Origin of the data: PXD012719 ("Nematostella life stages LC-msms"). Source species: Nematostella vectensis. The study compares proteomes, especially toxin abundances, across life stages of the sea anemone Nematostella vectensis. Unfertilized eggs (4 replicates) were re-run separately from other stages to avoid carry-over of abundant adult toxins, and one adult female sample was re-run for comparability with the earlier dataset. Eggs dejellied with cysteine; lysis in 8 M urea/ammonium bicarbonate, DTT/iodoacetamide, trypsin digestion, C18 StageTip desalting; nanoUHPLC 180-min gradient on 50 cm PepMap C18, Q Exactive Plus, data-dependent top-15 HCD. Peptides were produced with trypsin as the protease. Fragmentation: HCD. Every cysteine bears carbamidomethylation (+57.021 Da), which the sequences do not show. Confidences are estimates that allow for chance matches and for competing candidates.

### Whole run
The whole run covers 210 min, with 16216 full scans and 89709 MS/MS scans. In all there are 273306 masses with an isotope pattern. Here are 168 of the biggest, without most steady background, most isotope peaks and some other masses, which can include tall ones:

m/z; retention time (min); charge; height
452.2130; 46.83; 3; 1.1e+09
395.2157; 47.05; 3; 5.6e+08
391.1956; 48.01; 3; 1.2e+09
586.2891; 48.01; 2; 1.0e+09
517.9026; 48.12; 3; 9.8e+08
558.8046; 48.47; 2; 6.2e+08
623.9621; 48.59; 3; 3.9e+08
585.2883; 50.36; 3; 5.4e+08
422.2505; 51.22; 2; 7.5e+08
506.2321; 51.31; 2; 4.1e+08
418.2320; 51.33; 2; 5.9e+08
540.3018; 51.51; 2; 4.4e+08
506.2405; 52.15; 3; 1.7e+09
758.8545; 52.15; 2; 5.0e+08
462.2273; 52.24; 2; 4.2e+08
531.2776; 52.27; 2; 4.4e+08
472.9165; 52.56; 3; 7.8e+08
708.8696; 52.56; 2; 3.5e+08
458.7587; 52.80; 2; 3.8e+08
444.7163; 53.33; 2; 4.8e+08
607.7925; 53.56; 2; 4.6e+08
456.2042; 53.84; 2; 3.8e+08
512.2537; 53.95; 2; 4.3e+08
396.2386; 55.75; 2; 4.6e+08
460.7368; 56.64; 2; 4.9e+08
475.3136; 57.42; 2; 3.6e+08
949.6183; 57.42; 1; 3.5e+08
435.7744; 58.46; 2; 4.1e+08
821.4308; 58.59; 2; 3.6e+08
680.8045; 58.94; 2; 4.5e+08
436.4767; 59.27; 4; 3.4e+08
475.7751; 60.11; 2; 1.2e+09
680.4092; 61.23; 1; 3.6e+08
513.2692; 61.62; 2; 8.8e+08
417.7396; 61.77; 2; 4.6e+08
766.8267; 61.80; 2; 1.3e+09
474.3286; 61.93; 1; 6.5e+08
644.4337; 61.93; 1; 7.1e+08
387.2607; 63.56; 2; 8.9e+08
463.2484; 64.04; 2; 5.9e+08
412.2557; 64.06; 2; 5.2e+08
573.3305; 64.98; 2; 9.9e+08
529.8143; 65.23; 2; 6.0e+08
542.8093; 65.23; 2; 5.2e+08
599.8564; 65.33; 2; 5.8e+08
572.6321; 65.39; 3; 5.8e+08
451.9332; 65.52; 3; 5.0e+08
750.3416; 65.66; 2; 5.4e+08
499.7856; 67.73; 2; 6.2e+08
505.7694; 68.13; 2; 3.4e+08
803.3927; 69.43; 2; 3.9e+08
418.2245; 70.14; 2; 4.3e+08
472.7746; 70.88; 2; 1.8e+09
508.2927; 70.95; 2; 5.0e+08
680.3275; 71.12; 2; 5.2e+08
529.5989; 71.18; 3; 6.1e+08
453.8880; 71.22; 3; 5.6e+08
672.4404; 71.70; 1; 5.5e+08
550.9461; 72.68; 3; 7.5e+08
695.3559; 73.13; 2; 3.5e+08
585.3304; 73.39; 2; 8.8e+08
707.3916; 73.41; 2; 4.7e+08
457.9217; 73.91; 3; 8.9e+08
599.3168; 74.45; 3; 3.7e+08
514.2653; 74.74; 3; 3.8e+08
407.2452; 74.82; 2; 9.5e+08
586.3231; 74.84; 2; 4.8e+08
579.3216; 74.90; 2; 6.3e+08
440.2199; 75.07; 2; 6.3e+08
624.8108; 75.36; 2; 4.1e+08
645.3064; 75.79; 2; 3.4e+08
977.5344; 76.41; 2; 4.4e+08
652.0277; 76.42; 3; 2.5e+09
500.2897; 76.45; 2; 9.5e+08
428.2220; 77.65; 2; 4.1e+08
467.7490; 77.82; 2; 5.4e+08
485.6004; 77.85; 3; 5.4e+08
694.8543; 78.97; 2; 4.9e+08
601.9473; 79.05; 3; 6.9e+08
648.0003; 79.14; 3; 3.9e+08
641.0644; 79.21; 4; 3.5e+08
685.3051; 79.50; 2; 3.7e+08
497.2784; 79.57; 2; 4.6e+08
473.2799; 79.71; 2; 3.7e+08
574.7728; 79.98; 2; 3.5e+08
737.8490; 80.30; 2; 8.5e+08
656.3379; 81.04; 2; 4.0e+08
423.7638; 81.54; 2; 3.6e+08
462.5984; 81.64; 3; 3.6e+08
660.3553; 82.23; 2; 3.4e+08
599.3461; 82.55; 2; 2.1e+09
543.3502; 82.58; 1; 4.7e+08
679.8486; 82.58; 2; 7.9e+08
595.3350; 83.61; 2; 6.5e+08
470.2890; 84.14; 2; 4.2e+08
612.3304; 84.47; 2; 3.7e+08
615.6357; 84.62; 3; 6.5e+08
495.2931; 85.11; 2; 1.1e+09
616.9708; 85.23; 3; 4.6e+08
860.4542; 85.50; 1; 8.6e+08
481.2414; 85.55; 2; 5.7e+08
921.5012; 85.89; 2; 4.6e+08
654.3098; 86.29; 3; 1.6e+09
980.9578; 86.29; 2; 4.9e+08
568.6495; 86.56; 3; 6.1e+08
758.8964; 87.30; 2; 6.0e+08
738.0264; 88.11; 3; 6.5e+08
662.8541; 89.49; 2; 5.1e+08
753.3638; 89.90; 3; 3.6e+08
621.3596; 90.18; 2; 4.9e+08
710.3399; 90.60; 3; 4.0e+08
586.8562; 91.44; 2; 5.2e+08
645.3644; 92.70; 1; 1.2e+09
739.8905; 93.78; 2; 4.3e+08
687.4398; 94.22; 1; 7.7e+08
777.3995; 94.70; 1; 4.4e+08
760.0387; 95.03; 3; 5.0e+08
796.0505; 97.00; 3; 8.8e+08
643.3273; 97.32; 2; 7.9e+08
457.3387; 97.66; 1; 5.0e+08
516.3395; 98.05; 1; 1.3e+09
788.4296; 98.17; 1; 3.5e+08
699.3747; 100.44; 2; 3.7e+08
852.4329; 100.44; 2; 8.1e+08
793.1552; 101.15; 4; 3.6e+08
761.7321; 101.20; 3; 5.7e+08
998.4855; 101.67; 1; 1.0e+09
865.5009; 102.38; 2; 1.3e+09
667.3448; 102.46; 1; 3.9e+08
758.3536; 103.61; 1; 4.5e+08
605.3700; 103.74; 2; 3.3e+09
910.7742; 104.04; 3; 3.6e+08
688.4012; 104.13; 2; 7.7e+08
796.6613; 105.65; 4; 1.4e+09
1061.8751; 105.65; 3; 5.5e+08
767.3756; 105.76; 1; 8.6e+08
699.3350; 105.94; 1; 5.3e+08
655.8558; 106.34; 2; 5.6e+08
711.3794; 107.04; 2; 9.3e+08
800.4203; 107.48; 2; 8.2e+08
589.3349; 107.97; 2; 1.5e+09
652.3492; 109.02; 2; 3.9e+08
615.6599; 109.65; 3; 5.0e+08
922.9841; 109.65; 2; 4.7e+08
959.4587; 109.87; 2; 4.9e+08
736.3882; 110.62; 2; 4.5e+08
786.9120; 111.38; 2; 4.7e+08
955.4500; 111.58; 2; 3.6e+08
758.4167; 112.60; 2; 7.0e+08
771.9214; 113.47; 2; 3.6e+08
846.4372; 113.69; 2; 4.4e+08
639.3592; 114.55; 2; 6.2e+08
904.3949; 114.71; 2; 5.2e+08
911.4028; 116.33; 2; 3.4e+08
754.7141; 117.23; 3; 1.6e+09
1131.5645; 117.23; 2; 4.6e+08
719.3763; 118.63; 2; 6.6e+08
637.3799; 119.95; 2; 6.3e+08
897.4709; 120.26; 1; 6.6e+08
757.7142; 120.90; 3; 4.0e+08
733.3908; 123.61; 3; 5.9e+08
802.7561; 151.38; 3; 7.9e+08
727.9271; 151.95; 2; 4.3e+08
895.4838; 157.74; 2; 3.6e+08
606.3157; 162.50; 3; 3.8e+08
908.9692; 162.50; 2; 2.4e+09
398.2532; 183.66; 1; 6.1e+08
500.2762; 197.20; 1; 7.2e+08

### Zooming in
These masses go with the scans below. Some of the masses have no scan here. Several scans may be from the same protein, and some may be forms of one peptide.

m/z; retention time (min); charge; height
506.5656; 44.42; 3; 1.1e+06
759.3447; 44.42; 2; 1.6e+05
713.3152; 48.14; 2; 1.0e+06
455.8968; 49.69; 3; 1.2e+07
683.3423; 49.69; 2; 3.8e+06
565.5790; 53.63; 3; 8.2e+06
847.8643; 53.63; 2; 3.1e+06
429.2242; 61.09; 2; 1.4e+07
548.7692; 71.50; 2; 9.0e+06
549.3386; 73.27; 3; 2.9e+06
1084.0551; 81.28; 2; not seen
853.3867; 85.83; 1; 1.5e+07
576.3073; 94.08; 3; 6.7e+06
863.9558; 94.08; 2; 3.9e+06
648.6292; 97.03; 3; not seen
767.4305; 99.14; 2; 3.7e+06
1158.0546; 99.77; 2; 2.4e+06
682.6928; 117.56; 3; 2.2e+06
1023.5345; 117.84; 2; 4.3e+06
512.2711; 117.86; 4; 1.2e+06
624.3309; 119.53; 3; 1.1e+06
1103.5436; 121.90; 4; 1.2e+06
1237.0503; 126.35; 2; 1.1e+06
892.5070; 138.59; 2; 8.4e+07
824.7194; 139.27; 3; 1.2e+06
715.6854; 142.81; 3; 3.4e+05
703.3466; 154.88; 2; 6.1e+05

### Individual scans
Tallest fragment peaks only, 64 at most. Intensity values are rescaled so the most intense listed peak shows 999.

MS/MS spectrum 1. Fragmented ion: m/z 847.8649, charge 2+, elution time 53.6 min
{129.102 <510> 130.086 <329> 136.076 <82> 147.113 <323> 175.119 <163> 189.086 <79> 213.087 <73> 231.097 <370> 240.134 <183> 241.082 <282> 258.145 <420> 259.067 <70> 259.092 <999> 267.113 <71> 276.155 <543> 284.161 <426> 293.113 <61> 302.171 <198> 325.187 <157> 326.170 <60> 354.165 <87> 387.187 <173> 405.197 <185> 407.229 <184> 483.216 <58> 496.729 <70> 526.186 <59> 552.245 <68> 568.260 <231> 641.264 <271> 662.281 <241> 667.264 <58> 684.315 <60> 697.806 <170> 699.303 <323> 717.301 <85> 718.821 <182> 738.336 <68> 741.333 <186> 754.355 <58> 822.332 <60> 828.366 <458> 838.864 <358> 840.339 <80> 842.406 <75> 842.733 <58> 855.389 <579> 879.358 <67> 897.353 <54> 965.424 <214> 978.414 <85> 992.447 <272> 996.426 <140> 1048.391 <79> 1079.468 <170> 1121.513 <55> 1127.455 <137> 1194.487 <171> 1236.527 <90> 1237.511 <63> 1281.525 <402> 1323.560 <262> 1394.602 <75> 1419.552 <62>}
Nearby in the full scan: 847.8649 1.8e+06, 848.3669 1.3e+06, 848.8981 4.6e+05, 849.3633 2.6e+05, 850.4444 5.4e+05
Fragment matches:
147.113  y1 +K
276.155  y2 +E
405.197  y3 +E
568.260  y4 +Y
699.303  y5 +M
855.389  y7 +GV
992.447  y8 +H
496.729  y8++
1236.527  y10 +DE
1323.560  y11 +S
662.281  y11++
718.821  y12++ +I
259.092  b2 +EE
840.339  b7
897.353  b8 +G
996.426  b9 +V
1127.455  b10 +M
1419.552  b12 +YE
129.102  y1-H2O
130.086  y1-NH3
258.145  y2-H2O
387.187  y3-H2O
552.245  y9-H2O++
241.082  b2-H2O
354.165  b3-H2O
822.332  b7-H2O
879.358  b8-H2O
978.414  b9-H2O
231.097  a2
838.864  precursor-H2O++
293.113  internal YE
136.076  immonium Y
Proposed peptide: EEISDEHGVMYEEK, 99%
From: Hyaluronan/mRNA-binding protein domain-containing protein (NEMVEDRAFT_v1g240667, A7RTY8)

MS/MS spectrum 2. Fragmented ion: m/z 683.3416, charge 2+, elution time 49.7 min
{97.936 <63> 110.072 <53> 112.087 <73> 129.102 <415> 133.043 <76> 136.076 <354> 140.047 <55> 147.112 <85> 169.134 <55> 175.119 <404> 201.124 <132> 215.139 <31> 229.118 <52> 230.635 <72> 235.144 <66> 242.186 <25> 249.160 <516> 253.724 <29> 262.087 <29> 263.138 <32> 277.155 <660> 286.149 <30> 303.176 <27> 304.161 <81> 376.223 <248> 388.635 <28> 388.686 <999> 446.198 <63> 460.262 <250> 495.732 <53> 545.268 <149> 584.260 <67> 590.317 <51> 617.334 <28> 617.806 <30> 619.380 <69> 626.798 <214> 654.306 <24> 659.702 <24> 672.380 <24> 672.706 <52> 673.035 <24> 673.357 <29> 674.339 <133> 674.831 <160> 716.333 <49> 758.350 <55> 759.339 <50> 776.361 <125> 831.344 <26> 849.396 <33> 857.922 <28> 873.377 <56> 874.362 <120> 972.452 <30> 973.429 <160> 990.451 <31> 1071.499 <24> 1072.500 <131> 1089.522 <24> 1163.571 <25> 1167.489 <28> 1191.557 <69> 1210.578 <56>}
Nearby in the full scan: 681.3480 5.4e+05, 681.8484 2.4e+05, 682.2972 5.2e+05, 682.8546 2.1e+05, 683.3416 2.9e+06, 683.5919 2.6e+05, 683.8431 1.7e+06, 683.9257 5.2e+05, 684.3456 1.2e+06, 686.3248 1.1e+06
Fragment matches:
175.119  y1 +R
304.161  y2 +E
460.262  y3 +R
776.361  y6 +SND
388.686  y6++
446.198  y7++ +D
990.451  y8 +V
495.732  y8++
1089.522  y9 +V
545.268  y9++
626.798  y10++ +Y
277.155  b2 +IY
376.223  b3 +V
590.317  b5 +VD
1191.557  b10
286.149  y2-H2O
758.350  y6-H2O
759.339  y6-NH3
873.377  y7-H2O
874.362  y7-NH3
972.452  y8-H2O
973.429  y8-NH3
1072.500  y9-NH3
249.160  a2
1163.571  a10
674.339  precursor-H2O++
674.831  precursor-NH3++
235.144  internal YV-CO
263.138  internal YV
112.087  immonium R-NH3
136.076  immonium Y
Proposed peptide: IYVVDSNDRER, 99%
From: ADP-ribosylation factor 4 (NEMVEDRAFT_v1g238733, A7RJE1)

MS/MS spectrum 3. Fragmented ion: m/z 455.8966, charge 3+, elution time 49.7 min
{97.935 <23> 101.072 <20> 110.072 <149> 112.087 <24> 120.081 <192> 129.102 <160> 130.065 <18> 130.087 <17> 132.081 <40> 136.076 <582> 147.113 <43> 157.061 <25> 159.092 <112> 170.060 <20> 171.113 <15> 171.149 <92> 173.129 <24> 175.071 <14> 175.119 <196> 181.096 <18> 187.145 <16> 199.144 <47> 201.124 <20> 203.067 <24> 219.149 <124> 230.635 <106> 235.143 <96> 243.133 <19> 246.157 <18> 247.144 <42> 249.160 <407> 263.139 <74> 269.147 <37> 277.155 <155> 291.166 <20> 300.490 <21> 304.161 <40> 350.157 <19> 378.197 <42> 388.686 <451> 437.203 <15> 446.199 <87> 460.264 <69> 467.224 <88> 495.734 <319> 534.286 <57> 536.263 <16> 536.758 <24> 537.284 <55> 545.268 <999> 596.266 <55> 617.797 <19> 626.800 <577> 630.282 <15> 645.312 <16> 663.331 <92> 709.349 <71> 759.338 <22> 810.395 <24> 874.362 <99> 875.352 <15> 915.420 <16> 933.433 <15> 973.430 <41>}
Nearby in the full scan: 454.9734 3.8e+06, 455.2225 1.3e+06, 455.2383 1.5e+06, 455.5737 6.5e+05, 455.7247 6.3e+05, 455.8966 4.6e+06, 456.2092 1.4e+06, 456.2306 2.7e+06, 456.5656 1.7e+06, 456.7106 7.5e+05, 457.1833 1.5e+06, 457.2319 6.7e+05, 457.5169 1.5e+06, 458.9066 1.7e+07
The same neutral mass as scan 2, in a different charge state and at about the same time. Recurring here: that scan's y1, y2, y3, y6++, y7++, y8++, y9++ and y10++.
Fragment matches:
175.119  y1 +R
304.161  y2 +E
460.264  y3 +R
230.635  y3++
388.686  y6++ +SND
446.199  y7++ +D
495.734  y8++ +V
545.268  y9++ +V
626.800  y10++ +Y
277.155  b2 +IY
759.338  y6-NH3
874.362  y7-NH3
973.430  y8-NH3
536.263  y9-H2O++
536.758  y9-NH3++
617.797  y10-H2O++
249.160  a2
171.149  internal VV-CO
175.071  internal DS-CO
199.144  internal VV
203.067  internal DS
235.143  internal YV-CO
263.139  internal YV
112.087  immonium R-NH3
136.076  immonium Y
Proposed peptide: IYVVDSNDRER, 99%
From: ADP-ribosylation factor 4 (NEMVEDRAFT_v1g238733, A7RJE1)

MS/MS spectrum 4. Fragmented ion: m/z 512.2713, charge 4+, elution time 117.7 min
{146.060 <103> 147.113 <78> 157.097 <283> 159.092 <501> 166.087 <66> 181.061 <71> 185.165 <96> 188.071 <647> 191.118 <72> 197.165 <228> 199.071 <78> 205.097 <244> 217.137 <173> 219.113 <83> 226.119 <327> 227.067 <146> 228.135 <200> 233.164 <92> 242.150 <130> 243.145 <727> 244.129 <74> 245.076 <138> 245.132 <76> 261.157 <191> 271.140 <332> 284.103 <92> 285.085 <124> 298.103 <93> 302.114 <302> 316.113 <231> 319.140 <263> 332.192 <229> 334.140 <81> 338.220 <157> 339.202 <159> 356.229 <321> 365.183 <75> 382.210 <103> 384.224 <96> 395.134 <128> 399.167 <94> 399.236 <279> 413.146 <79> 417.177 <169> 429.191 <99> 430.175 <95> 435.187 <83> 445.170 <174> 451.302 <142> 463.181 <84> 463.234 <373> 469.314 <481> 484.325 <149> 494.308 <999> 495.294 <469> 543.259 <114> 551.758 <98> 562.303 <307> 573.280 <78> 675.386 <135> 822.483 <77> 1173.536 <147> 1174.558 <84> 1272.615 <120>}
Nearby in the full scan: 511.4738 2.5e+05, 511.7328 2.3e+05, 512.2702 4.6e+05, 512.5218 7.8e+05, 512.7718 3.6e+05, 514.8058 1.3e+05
Fragment matches:
147.113  y1 +K
261.157  y2 +N
332.192  y3 +A
463.234  y4 +M
562.303  y5 +V
675.386  y6 +L
245.132  b2 +ML
551.758  b9++
1173.536  b10 +A
1272.615  b11 +V
243.145  y2-H2O
244.129  y2-NH3
217.137  a2
Proposed peptide: MLQEDELKDAVVLVMANK, 99%
From: ADP-ribosylation factor 4 (NEMVEDRAFT_v1g238733, A7RJE1)

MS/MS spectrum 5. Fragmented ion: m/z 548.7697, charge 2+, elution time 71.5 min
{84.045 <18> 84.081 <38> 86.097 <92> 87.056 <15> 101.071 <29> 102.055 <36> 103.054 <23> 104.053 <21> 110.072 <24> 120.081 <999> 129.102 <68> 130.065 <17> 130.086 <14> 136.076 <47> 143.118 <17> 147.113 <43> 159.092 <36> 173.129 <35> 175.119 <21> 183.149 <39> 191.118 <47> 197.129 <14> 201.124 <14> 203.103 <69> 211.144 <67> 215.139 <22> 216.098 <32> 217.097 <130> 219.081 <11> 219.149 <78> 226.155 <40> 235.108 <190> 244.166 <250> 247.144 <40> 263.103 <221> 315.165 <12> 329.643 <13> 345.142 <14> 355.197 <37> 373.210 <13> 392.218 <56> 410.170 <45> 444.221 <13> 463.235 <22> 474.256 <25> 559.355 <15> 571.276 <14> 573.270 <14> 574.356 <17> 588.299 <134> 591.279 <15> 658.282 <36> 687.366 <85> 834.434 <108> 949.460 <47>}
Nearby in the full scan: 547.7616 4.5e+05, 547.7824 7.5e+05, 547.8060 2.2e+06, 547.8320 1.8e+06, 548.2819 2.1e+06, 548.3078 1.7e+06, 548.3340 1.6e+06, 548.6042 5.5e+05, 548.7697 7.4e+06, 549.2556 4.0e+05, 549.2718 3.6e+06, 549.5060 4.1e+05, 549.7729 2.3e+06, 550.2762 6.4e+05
Fragment matches:
147.113  y1 +K
244.166  y2 +P
373.210  y3 +E
474.256  y4 +T
588.299  y5 +N
687.366  y6 +V
834.434  y7 +F
949.460  y8 +D
263.103  b2 +FD
410.170  b3 +F
129.102  y1-H2O
130.086  y1-NH3
226.155  y2-H2O
355.197  y3-H2O
571.276  y5-NH3
235.108  a2
216.098  internal NT
219.149  internal FV-CO
247.144  internal FV
315.165  internal VNT
345.142  internal NTE
84.045  immonium E-H2O
84.081  immonium K-NH3
87.056  immonium N
102.055  immonium E
120.081  immonium F
Proposed peptide: FDFVNTEPK, 99%
From: Hyaluronan/mRNA-binding protein domain-containing protein (NEMVEDRAFT_v1g240667, A7RTY8)

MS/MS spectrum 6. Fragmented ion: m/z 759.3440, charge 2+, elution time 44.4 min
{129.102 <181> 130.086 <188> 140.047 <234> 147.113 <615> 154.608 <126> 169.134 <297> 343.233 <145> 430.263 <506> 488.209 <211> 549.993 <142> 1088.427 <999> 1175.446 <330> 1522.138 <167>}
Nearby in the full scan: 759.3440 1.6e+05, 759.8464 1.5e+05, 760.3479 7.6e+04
Fragment matches:
147.113  y1 +K
343.233  y3 +PV
430.263  y4 +S
488.209  b4
1088.427  b11
1175.446  b12 +S
129.102  y1-H2O
130.086  y1-NH3
Proposed peptide: SREDGGQEGGDSPVK, 90%
From: Hyaluronan/mRNA-binding protein domain-containing protein (NEMVEDRAFT_v1g240667, A7RTY8)

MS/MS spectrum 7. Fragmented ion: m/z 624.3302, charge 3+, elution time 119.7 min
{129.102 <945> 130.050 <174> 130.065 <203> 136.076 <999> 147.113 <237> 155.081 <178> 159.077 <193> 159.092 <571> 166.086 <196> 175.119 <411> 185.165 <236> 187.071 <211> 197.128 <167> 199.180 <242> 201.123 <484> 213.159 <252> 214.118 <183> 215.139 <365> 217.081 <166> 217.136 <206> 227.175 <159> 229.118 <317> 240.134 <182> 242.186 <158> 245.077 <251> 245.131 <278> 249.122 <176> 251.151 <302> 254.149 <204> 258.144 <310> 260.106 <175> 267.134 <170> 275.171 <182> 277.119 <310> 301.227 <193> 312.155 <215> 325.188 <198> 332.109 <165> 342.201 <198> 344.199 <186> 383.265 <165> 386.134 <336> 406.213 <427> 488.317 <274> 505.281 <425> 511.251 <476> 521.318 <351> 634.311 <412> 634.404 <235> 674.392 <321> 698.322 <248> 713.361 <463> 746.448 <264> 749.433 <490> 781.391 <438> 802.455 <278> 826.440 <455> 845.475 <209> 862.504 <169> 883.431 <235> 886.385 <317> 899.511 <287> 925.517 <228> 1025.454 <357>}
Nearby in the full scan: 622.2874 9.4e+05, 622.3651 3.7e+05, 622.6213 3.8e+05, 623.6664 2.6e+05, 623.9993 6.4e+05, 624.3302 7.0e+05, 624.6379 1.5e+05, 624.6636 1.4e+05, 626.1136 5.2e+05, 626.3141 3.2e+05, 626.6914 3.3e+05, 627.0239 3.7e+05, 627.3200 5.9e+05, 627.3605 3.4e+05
Fragment matches:
147.113  y1 +K
275.171  y2 +Q
406.213  y3 +M
505.281  y4 +V
781.391  y6 +FE
1025.454  y8 +DE
242.186  b2 +IK
746.448  b6
129.102  y1-H2O
258.144  y2-NH3
342.201  internal LLD
136.076  immonium Y
Proposed peptide: IKLLDYVDEFEVMQK as its M+1 isotope, 99%
From: VPS10 domain-containing protein (NEMVEDRAFT_v1g242499, A7S315)

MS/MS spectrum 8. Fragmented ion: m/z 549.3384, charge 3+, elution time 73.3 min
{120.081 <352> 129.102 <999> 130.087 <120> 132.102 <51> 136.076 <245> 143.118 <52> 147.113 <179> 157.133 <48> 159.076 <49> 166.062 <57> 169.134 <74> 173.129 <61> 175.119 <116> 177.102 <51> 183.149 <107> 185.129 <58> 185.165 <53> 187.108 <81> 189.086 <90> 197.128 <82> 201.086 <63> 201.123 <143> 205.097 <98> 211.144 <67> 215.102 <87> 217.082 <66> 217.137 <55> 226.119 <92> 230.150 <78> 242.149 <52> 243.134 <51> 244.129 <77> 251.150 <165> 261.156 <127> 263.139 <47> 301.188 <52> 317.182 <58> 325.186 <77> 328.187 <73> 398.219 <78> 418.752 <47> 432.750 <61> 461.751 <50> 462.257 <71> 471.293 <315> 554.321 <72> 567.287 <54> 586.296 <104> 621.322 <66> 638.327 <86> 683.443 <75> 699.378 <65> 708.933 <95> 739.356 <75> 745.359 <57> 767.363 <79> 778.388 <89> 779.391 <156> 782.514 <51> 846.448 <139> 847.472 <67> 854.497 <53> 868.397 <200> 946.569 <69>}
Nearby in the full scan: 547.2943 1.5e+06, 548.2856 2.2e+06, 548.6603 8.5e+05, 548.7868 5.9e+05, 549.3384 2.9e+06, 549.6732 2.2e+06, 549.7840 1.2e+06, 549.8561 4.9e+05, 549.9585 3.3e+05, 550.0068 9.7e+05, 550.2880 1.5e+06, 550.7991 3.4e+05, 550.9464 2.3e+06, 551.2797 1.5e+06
Fragment matches:
147.113  y1 +K
261.156  y2 +N
471.293  y4 +PL
683.443  y6 +LV
782.514  y7 +V
708.933  y13++
230.150  b2 +TK
432.750  b8++
129.102  y1-H2O
130.087  y1-NH3
244.129  y2-NH3
847.472  b8-NH3
317.182  a3
Proposed peptide: TKDVLIGHVLVPLNK, 90%
From: Ras GTPase-activating protein 1 (NEMVEDRAFT_v1g190378, A7SJB4)

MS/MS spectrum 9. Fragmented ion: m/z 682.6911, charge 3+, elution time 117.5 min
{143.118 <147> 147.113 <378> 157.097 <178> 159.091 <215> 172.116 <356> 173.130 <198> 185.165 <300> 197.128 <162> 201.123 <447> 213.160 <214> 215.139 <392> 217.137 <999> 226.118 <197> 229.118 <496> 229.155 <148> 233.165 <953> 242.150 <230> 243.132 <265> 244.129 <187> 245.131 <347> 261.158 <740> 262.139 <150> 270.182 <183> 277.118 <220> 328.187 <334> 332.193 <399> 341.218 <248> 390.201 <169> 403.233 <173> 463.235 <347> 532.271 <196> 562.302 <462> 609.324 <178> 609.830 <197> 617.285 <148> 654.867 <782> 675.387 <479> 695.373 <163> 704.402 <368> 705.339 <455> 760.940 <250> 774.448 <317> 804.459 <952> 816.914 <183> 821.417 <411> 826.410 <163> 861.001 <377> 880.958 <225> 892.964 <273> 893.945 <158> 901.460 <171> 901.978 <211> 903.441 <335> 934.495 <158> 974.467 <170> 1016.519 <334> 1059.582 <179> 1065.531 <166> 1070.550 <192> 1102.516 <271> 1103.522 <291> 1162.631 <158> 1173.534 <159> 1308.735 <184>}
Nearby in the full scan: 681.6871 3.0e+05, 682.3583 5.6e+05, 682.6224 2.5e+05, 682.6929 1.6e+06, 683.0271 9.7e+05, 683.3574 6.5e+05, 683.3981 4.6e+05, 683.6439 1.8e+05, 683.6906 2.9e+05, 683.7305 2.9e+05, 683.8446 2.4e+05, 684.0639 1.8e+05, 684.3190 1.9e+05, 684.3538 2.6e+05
Same neutral mass as scan 4, in a different charge state and at about the same time. The peaks in common include scan 4's b2, b10, y1, y2, y3, y4, y5 and y6.
Fragment matches:
147.113  y1 +K
261.158  y2 +N
332.193  y3 +A
463.235  y4 +M
562.302  y5 +V
675.387  y6 +L
774.448  y7 +V
1059.582  y10 +DAV
901.460  y16++
245.131  b2 +ML
1102.516  b9
1173.534  b10 +A
244.129  y2-NH3
892.964  y16-NH3++
217.137  a2
270.182  internal AVV
1103.522  b9 13C
Proposed peptide: MLQEDELKDAVVLVMANK, 99%
From: ADP-ribosylation factor 4 (NEMVEDRAFT_v1g238733, A7RJE1)

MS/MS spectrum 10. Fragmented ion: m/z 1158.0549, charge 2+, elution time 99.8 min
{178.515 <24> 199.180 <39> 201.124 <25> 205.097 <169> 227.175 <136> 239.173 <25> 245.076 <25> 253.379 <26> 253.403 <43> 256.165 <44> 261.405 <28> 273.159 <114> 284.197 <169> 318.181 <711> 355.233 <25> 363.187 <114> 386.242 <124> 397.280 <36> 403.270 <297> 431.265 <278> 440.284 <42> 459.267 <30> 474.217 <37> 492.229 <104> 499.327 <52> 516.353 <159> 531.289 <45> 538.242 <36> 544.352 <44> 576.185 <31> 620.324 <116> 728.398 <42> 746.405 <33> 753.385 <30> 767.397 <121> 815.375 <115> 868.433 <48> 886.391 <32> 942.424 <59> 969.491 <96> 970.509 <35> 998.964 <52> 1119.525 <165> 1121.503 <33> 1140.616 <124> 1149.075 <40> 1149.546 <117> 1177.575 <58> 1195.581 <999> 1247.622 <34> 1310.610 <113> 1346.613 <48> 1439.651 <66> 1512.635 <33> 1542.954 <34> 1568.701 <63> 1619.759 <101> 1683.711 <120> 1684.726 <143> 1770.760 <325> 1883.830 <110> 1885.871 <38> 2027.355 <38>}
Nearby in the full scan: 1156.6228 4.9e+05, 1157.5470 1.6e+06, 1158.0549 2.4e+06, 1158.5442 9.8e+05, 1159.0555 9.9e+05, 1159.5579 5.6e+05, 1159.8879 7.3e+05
Fragment matches:
363.187  y3 +SEK
492.229  y4 +E
620.324  y5 +K
767.397  y6 +F
868.433  y7 +T
969.491  y8 +T
1195.581  y10 +PE
1310.610  y11 +D
1439.651  y12 +E
1568.701  y13 +E
1683.711  y14 +D
1770.760  y15 +S
1883.830  y16 +L
942.424  y16++
998.964  y17++ +L
205.097  b2 +FG
318.181  b3 +L
431.265  b4 +L
544.352  b5 +L
746.405  b7 +SD
1119.525  b10 +EED
474.217  y4-H2O
1177.575  y10-H2O
728.398  b7-H2O
403.270  a4
516.353  a5
199.180  internal LL-CO
201.124  internal LS
227.175  internal LL
245.076  internal DE
284.197  internal GLL
397.280  internal GLLL
1684.726  y14 13C
Proposed peptide: FGLLLSDEEDPETTFKESEK as its M+1 isotope, 99%
From: Hyaluronan/mRNA-binding protein domain-containing protein (NEMVEDRAFT_v1g240667, A7RTY8)

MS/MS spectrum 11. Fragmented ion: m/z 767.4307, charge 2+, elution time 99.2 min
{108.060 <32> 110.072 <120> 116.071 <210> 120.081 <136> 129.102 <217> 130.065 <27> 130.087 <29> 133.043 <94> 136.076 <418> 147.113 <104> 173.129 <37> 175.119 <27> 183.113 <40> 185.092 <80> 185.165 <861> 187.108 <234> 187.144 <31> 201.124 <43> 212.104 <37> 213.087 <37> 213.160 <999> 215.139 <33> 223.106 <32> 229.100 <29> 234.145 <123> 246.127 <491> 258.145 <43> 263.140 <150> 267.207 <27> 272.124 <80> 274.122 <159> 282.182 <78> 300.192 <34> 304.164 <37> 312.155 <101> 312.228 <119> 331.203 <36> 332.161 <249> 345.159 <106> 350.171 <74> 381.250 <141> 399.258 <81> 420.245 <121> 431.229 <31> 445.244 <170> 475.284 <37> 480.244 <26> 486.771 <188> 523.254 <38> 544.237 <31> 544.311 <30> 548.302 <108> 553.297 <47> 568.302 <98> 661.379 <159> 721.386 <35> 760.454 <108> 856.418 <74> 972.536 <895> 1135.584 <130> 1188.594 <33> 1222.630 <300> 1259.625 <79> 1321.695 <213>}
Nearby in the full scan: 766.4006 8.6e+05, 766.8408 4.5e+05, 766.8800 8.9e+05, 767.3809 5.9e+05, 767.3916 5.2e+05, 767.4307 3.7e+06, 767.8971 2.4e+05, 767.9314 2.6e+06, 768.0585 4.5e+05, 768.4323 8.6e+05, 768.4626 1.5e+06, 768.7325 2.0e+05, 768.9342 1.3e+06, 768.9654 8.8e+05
Fragment matches:
147.113  y1 +K
234.145  y2 +S
420.245  y4 +SV
548.302  y5 +Q
760.454  y7 +VL
972.536  y9 +PD
486.771  y9++
568.302  y10++ +Y
1222.630  y11 +S
1321.695  y12 +V
213.160  b2 +VI
312.228  b3 +V
399.258  b4 +S
129.102  y1-H2O
130.087  y1-NH3
381.250  b4-H2O
544.311  b5-H2O
185.165  a2
185.092  internal PD-CO
187.108  internal VS
213.087  internal PD
282.182  internal IVS-H2O
300.192  internal IVS
312.155  internal PDV
332.161  internal VSY-H2O
350.171  internal VSY
553.297  internal PDVLQ
136.076  immonium Y
Proposed peptide: VIVSYPDVLQSVSK, 99%
From: Uridine 5'-monophosphate synthase (NEMVEDRAFT_v1g81583, A7RH78)

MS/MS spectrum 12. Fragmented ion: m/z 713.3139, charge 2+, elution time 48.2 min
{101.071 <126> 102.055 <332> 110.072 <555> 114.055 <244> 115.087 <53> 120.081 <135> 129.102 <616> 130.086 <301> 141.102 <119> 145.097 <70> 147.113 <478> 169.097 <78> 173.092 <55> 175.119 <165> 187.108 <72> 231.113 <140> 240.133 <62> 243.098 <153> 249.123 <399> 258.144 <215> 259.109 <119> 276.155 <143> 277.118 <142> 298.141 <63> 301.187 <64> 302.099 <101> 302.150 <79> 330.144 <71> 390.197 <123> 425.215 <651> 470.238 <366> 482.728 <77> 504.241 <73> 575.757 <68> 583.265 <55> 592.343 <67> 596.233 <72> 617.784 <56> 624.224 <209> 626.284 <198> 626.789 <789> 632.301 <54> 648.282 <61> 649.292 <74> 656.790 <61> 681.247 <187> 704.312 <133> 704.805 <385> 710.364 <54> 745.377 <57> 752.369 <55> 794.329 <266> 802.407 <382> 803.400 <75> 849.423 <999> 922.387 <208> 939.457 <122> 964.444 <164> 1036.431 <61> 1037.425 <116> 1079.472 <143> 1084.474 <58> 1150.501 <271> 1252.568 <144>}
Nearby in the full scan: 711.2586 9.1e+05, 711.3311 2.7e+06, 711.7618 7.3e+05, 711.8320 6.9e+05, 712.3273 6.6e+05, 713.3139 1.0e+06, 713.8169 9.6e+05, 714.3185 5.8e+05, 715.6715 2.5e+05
Fragment matches:
147.113  y1 +K
276.155  y2 +E
390.197  y3 +N
504.241  y4 +N
632.301  y5 +Q
745.377  y6 +L
802.407  y7 +G
939.457  y8 +H
470.238  y8++
656.790  y11++ +EED
114.055  b1 +[Acetyl]-A
243.098  b2 +E
624.224  b5 +EDH
681.247  b6 +G
794.329  b7 +L
922.387  b8 +Q
1036.431  b9 +N
129.102  y1-H2O
130.086  y1-NH3
258.144  y2-H2O
583.265  y10-H2O++
648.282  y11-NH3++
596.233  a5
704.312  precursor-H2O++
704.805  precursor-NH3++
101.071  immonium Q
102.055  immonium E
110.072  immonium H
Proposed peptide: [Acetyl]-AEEDHGLQNNEK, 99%
From: ER membrane protein complex subunit 6 (NEMVEDRAFT_v1g239186, A7RLR2)

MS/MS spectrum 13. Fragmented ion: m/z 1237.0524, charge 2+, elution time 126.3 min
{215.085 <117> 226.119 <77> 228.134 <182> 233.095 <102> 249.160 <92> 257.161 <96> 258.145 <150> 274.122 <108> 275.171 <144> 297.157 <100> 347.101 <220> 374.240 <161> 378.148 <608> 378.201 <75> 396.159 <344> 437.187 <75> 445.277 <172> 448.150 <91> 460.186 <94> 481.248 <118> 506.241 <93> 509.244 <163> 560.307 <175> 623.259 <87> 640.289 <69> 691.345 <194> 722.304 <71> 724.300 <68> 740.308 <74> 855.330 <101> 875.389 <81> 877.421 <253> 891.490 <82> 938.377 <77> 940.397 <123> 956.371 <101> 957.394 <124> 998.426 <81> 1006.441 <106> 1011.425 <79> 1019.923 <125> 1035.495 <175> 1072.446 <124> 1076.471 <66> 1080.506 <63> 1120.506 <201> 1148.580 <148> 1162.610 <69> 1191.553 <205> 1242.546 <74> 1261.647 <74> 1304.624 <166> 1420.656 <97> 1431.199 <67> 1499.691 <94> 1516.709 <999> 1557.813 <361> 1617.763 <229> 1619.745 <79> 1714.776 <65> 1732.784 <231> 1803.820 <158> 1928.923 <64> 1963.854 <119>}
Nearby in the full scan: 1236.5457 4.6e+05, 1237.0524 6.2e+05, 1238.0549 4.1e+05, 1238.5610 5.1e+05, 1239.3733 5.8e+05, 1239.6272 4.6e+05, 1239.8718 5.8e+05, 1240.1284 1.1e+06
Fragment matches:
275.171  y2 +QK
374.240  y3 +V
445.277  y4 +A
560.307  y5 +D
691.345  y6 +M
877.421  y7 +W
1120.506  y9 +NE
1191.553  y10 +A
1304.624  y11 +L
1516.709  y13 +PD
1617.763  y14 +T
1732.784  y15 +D
1803.820  y16 +A
1963.854  y17 +C
233.095  b2 +MT
396.159  b3 +Y
509.244  b4 +L
740.308  b6 +CA
855.330  b7 +D
257.161  y2-H2O
258.145  y2-NH3
1499.691  y13-NH3
1714.776  y15-H2O
215.085  b2-H2O
378.148  b3-H2O
722.304  b6-H2O
938.377  b8-H2O
481.248  a4
228.134  internal VQ
274.122  internal LC
347.101  internal CAD
378.201  internal TYL
437.187  internal YLC
448.150  internal CADT
460.186  internal LCAD
640.289  internal PDLANE
Proposed peptide: MTYLCADTPDLANEWMDAVQK as its M+1 isotope, 99%
From: Ras GTPase-activating protein 1 (NEMVEDRAFT_v1g190378, A7SJB4)

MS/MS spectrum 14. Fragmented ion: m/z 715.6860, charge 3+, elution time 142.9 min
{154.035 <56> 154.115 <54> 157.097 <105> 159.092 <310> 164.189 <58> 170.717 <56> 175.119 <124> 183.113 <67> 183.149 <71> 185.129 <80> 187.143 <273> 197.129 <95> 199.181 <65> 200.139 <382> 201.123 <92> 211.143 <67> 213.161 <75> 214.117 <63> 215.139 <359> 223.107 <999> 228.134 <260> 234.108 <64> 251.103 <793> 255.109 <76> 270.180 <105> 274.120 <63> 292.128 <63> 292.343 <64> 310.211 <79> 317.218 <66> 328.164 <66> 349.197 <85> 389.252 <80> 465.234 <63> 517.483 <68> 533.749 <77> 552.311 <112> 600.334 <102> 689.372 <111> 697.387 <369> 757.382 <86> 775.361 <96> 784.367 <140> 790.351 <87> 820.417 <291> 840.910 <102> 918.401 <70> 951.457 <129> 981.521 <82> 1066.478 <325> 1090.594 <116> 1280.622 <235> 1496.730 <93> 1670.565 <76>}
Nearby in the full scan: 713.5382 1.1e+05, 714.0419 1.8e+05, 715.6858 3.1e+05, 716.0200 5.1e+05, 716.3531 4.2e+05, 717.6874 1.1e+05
Fragment matches:
175.119  y1 +R
389.252  y3 +LT
552.311  y4 +Y
689.372  y5 +H
820.417  y6 +M
951.457  y7 +M
1066.478  y8 +D
533.749  y8++
1280.622  y10 +TL
784.367  y13++ +ASE
840.910  y14++ +L
251.103  b2 +SY
465.234  b4 +LT
775.361  y13-H2O++
223.107  a2
185.129  internal LA
187.143  internal LT-CO
197.129  internal LT-H2O
215.139  internal LT
Proposed peptide: SYLTLASETLDMMHYLTR, 99%
From: U-box domain-containing protein (NEMVEDRAFT_v1g166242, A7S487)

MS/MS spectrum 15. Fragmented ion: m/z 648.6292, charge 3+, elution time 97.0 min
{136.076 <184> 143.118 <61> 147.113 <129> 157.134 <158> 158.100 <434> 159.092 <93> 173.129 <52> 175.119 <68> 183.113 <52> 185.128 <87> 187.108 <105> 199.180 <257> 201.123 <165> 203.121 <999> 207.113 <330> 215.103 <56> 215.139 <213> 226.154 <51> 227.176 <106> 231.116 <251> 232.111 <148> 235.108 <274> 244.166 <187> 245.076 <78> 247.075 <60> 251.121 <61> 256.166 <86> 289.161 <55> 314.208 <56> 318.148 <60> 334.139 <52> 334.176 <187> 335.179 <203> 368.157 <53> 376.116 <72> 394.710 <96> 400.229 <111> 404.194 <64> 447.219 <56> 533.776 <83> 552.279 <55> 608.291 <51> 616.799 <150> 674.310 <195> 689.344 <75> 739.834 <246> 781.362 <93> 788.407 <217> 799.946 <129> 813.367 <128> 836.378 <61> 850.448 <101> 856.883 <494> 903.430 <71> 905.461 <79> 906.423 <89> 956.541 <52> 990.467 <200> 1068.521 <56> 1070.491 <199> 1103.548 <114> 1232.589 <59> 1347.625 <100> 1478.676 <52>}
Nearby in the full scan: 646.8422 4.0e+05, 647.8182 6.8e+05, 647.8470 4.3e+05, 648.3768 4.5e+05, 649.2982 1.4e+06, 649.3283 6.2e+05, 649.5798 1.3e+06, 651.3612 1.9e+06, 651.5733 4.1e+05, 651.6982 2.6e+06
Fragment matches:
147.113  y1 +K
244.166  y2 +P
404.194  y3 +C
689.344  y5 +RE
788.407  y6 +V
394.710  y6++
903.430  y7 +D
990.467  y8 +S
1103.548  y9 +L
552.279  y9++
1232.589  y10 +E
616.799  y10++
1347.625  y11 +D
674.310  y11++
1478.676  y12 +M
739.834  y12++
813.367  y13++ +F
856.883  y14++ +S
906.423  y15++ +V
231.116  b2 +MV
318.148  b3 +S
226.154  y2-H2O
608.291  y10-NH3++
203.121  a2
173.129  internal LS-CO
183.113  internal LS-H2O
187.108  internal VS
201.123  internal LS
207.113  internal SF-CO
215.103  internal DV
235.108  internal SF
245.076  internal DE
247.075  internal MD
334.176  internal VSF
376.116  internal MDE
Proposed peptide: MVSFMDELSDVRECPK as its M+1 isotope, 99%
From: Ras GTPase-activating protein 1 (NEMVEDRAFT_v1g190378, A7SJB4)

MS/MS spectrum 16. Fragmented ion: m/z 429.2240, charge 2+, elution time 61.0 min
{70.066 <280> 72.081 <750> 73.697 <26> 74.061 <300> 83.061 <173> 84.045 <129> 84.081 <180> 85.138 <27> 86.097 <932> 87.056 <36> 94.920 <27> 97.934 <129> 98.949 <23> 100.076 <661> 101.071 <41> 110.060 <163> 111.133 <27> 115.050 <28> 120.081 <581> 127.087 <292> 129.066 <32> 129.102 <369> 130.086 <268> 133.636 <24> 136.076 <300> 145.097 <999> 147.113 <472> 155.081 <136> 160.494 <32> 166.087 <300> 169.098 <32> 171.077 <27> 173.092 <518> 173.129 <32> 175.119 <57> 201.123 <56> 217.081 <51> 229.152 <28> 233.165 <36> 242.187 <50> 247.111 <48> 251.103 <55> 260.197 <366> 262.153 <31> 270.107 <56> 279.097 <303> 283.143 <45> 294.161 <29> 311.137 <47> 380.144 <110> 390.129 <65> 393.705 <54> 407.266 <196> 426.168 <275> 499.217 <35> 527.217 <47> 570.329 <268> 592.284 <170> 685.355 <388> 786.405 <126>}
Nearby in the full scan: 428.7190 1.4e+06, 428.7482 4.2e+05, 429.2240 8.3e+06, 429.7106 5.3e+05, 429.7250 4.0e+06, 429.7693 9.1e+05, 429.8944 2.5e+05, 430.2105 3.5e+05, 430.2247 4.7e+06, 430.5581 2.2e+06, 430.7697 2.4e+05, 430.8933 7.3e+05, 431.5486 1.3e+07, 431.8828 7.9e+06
Fragment matches:
147.113  y1 +K
260.197  y2 +I
407.266  y3 +F
685.355  y5 +YD
173.092  b2 +TA
129.102  y1-H2O
130.086  y1-NH3
242.187  y2-H2O
155.081  b2-H2O
74.061  a1
145.097  a2
251.103  internal YD-CO
279.097  internal YD
426.168  internal YDF
84.081  immonium K-NH3
86.097  immonium L/I
120.081  immonium F
136.076  immonium Y
Proposed peptide: TAYDFIK, 25%; or another sequence or form, 75%
From: DUF4795 domain-containing protein (NEMVEDRAFT_v1g211802, A7SG74), if the peptide is right

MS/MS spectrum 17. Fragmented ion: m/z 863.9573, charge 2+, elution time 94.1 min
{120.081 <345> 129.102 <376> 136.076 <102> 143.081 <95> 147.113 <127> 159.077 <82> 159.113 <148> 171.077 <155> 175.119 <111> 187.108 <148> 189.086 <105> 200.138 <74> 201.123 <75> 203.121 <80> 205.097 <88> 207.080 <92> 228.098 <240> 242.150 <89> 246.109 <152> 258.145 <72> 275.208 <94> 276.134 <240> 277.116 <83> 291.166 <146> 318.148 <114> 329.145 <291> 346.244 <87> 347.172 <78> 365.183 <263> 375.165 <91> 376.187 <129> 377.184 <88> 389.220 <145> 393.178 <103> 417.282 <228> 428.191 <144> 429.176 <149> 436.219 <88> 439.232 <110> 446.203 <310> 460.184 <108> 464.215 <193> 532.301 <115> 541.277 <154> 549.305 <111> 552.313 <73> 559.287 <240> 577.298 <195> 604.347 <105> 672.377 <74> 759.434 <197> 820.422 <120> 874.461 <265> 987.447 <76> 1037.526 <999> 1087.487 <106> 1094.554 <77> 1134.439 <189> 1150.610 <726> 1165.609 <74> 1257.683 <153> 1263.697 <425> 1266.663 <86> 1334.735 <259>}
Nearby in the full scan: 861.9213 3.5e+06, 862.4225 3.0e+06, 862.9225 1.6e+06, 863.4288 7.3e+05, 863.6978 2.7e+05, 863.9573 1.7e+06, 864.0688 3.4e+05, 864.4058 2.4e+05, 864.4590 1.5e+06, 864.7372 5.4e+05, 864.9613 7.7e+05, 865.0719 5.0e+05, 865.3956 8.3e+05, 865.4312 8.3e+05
Fragment matches:
147.113  y1 +K
275.208  y2 +K
346.244  y3 +A
417.282  y4 +A
759.434  y7 +NLD
874.461  y8 +D
1037.526  y9 +Y
1150.610  y10 +I
1263.697  y11 +L
1334.735  y12 +A
189.086  b2 +ST
246.109  b3 +G
393.178  b4 +F
464.215  b5 +A
577.298  b6 +L
129.102  y1-H2O
171.077  b2-H2O
228.098  b3-H2O
375.165  b4-H2O
446.203  b5-H2O
559.287  b6-H2O
672.377  b7-H2O
365.183  a4
436.219  a5
549.305  a6
143.081  internal AA
159.077  internal TG
200.138  internal AK
205.097  internal GF
276.134  internal GFA
377.184  internal TGFA
389.220  internal GFAL
120.081  immonium F
136.076  immonium Y
Proposed peptide: STGFALIYDNLDAAKK, 99%
From: 40S ribosomal protein S24 (NEMVEDRAFT_v1g244934, A7SFM1)

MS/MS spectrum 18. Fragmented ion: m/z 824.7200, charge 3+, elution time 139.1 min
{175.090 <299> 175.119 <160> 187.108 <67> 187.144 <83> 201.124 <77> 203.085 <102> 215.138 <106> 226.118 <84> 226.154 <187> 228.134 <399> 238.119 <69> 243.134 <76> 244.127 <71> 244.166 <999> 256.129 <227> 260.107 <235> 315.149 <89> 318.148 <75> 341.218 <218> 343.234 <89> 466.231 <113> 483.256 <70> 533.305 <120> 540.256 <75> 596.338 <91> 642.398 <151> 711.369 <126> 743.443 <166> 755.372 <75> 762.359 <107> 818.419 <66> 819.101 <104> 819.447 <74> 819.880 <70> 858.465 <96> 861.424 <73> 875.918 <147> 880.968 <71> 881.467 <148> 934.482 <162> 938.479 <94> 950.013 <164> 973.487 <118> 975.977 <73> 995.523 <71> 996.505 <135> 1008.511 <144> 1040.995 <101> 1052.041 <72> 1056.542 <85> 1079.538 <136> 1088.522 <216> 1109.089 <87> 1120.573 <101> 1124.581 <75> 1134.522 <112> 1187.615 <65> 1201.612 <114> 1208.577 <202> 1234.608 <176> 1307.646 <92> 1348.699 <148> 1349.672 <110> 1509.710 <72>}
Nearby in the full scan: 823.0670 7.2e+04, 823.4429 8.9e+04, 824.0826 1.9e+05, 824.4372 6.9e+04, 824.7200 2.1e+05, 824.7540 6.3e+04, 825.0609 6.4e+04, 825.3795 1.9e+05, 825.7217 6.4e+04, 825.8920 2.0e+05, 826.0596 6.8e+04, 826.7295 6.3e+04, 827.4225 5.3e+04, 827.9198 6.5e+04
Fragment matches:
175.119  y1 +R
642.398  y5
743.443  y6 +T
858.465  y7 +D
973.487  y8 +D
1088.522  y9 +D
1201.612  y10 +L
1348.699  y11 +F
875.918  y14++ +LEC
975.977  y16++ +SI
1134.522  y19++ +GME
203.085  b2 +AM
260.107  b3 +G
175.090  a2
Proposed peptide: AMGMESILECFLDDDTPELKR as its M+2 isotope, 99%
From: LisH domain-containing protein ARMC9 (NEMVEDRAFT_v1g101157, A7S1S2)

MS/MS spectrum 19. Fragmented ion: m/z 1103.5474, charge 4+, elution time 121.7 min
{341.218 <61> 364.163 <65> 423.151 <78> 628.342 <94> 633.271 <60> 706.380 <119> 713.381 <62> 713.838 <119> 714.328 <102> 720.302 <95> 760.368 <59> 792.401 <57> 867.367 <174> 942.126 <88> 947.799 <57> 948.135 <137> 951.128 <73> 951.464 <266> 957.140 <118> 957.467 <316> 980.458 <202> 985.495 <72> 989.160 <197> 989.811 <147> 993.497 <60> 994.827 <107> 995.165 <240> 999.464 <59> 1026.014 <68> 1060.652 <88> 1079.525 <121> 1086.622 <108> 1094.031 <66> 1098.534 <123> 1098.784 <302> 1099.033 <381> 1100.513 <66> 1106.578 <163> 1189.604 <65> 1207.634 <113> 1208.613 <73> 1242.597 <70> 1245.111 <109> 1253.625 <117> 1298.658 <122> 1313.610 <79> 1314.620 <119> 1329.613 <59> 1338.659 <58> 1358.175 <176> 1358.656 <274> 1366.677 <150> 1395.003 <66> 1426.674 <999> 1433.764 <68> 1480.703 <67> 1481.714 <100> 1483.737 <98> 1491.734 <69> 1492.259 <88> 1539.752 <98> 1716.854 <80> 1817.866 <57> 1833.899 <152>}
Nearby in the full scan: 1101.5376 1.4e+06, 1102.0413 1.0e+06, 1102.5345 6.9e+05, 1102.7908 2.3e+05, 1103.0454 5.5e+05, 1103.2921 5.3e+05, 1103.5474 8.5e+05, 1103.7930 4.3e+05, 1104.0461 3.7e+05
Fragment matches:
633.271  y4
720.302  y5 +S
867.367  y6 +F
980.458  y7 +L
1079.525  y8 +V
1242.597  y9 +Y
1329.613  y10 +S
1426.674  y11 +P
713.838  y11++
1539.752  y12 +L
341.218  b3 +QVI
713.381  b6 +KED
1253.625  b21++
1366.677  b23++ +PE
957.140  b24+++ +H
1491.734  b25++ +L
994.827  b25+++
760.368  b13-NH3++
1245.111  b21-NH3++
1358.175  b23-NH3++
1098.534  precursor-NH3++++
364.163  internal PEH
957.467  b24+++ 13C
995.165  b25+++ 13C
1098.784  precursor-NH3++++ 13C
1099.033  precursor-NH3++++ 13C2
Proposed peptide: QVIKEDELHEDISIDDLRDELPEHLPSYVLFSYCYK as its M+3 isotope, 90%
From: ADF-H domain-containing protein (NEMVEDRAFT_v1g174161, A7STG9)

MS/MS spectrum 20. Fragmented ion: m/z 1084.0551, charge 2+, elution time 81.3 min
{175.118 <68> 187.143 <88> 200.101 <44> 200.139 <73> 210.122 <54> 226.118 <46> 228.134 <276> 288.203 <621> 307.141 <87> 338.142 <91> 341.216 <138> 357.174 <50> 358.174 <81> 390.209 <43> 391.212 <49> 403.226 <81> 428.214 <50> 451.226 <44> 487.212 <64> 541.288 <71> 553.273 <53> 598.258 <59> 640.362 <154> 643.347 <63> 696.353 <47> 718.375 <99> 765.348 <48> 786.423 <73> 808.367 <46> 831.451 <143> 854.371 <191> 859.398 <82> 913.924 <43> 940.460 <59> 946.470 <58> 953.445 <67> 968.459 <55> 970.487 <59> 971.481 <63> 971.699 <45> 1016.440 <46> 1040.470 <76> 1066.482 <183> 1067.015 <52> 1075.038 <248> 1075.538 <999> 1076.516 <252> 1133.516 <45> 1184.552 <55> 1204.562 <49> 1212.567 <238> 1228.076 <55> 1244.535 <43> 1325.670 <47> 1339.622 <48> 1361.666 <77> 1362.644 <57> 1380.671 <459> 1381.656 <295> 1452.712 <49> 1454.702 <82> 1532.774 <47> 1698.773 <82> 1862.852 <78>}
Fragment matches:
175.118  y1 +R
288.203  y2 +L
403.226  y3 +D
718.375  y6 +SID
831.451  y7 +I
946.470  y8 +D
1075.538  y9 +E
1212.567  y10 +H
1325.670  y11 +L
1454.702  y12 +E
1698.773  y14 +ED
913.924  y15++ +K
970.487  y16++ +I
228.134  b2 +QV
341.216  b3 +I
940.460  b16++
210.122  b2-H2O
696.353  b6-NH3
1204.562  b10-NH3
1862.852  b16-NH3
200.139  a2
1075.038  precursor-H2O++
Proposed peptide: QVIKEDELHEDISIDDLR, 90%
From: ADF-H domain-containing protein (NEMVEDRAFT_v1g174161, A7STG9)

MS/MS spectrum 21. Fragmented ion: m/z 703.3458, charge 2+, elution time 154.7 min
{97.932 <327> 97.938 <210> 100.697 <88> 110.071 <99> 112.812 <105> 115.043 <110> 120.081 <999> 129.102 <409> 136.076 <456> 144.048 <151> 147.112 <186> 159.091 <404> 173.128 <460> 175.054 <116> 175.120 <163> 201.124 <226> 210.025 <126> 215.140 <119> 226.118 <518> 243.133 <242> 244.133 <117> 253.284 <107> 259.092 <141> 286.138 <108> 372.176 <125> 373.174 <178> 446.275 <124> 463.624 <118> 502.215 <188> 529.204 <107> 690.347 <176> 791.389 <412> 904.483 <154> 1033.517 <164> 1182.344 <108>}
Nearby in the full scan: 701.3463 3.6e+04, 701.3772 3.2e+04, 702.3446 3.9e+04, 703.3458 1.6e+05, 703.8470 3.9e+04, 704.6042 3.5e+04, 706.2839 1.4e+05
Fragment matches:
147.112  y1 +K
446.275  y3 +WL
690.347  y5 +ED
791.389  y6 +T
904.483  y7 +L
1033.517  y8 +E
244.133  b2 +[Carbamyl]-SL
373.174  b3 +E
502.215  b4 +E
129.102  y1-H2O
226.118  b2-H2O
372.176  internal LEE
159.091  immonium W
Proposed peptide: [Carbamyl]-SLEELTEDWLK, 90%
From: ADF-H domain-containing protein (NEMVEDRAFT_v1g174161, A7STG9)

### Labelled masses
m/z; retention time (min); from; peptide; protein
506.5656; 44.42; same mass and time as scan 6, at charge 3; SREDGGQEGGDSPVK; Hyaluronan/mRNA-binding protein domain-containing protein (A7RTY8)
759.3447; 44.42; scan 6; SREDGGQEGGDSPVK; Hyaluronan/mRNA-binding protein domain-containing protein (A7RTY8)
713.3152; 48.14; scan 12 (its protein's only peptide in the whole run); [Acetyl]-AEEDHGLQNNEK; ER membrane protein complex subunit 6 (A7RLR2) (rests on one peptide)
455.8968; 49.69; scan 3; IYVVDSNDRER; ADP-ribosylation factor 4 (A7RJE1)
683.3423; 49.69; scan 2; IYVVDSNDRER; ADP-ribosylation factor 4 (A7RJE1)
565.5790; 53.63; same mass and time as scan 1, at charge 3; EEISDEHGVMYEEK; Hyaluronan/mRNA-binding protein domain-containing protein (A7RTY8)
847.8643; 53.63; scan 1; EEISDEHGVMYEEK; Hyaluronan/mRNA-binding protein domain-containing protein (A7RTY8)
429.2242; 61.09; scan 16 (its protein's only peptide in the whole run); TAYDFIK (only a guess); DUF4795 domain-containing protein (A7SG74), if the peptide is right (rests on one peptide)
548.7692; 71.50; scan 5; FDFVNTEPK; Hyaluronan/mRNA-binding protein domain-containing protein (A7RTY8)
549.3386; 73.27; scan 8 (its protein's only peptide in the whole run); TKDVLIGHVLVPLNK; Ras GTPase-activating protein 1 (A7SJB4) (rests on one peptide)
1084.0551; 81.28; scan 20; QVIKEDELHEDISIDDLR; ADF-H domain-containing protein (A7STG9)
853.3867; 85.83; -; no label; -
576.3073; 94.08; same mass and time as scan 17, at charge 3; STGFALIYDNLDAAKK; 40S ribosomal protein S24 (A7SFM1)
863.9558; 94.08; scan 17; STGFALIYDNLDAAKK; 40S ribosomal protein S24 (A7SFM1)
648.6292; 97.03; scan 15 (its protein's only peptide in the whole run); MVSFMDELSDVRECPK as its M+1 isotope; Ras GTPase-activating protein 1 (A7SJB4) (rests on one peptide)
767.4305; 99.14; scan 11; VIVSYPDVLQSVSK; Uridine 5'-monophosphate synthase (A7RH78)
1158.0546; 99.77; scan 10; FGLLLSDEEDPETTFKESEK as its M+1 isotope; Hyaluronan/mRNA-binding protein domain-containing protein (A7RTY8)
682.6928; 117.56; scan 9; MLQEDELKDAVVLVMANK; ADP-ribosylation factor 4 (A7RJE1)
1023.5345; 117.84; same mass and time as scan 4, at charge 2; MLQEDELKDAVVLVMANK; ADP-ribosylation factor 4 (A7RJE1)
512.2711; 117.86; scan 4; MLQEDELKDAVVLVMANK; ADP-ribosylation factor 4 (A7RJE1)
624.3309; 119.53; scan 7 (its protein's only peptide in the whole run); IKLLDYVDEFEVMQK as its M+1 isotope; VPS10 domain-containing protein (A7S315) (rests on one peptide)
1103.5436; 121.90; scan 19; QVIKEDELHEDISIDDLRDELPEHLPSYVLFSYCYK as its M+3 isotope; ADF-H domain-containing protein (A7STG9)
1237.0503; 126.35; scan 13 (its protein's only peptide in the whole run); MTYLCADTPDLANEWMDAVQK as its M+1 isotope; Ras GTPase-activating protein 1 (A7SJB4) (rests on one peptide)
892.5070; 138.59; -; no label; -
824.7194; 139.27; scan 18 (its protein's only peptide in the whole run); AMGMESILECFLDDDTPELKR as its M+2 isotope; LisH domain-containing protein ARMC9 (A7S1S2) (rests on one peptide)
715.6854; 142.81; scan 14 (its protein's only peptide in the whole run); SYLTLASETLDMMHYLTR; U-box domain-containing protein (A7S487) (rests on one peptide)
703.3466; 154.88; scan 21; [Carbamyl]-SLEELTEDWLK; ADF-H domain-containing protein (A7STG9)

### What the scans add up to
- Scans 1, 5, 6 and 10: 4 peptides of Hyaluronan/mRNA-binding protein domain-containing protein (NEMVEDRAFT_v1g240667, A7RTY8). These scans cover residues 14-33, 118-132, 307-320 and 336-344 of its 405 residues.
- Scans 2, 3, 4 and 9: 2 peptides of ADP-ribosylation factor 4 (NEMVEDRAFT_v1g238733, A7RJE1). These scans cover residues 89-99 and 110-127 of its 206 residues.
- Scans 8, 13 and 15: 3 peptides of Ras GTPase-activating protein 1 (NEMVEDRAFT_v1g190378, A7SJB4). These scans cover residues 197-217, 307-321 and 607-622 of its 681 residues.
- Scans 19, 20 and 21: 3 peptides of ADF-H domain-containing protein (NEMVEDRAFT_v1g174161, A7STG9). These scans cover residues 41-76 and 125-135 of its 142 residues.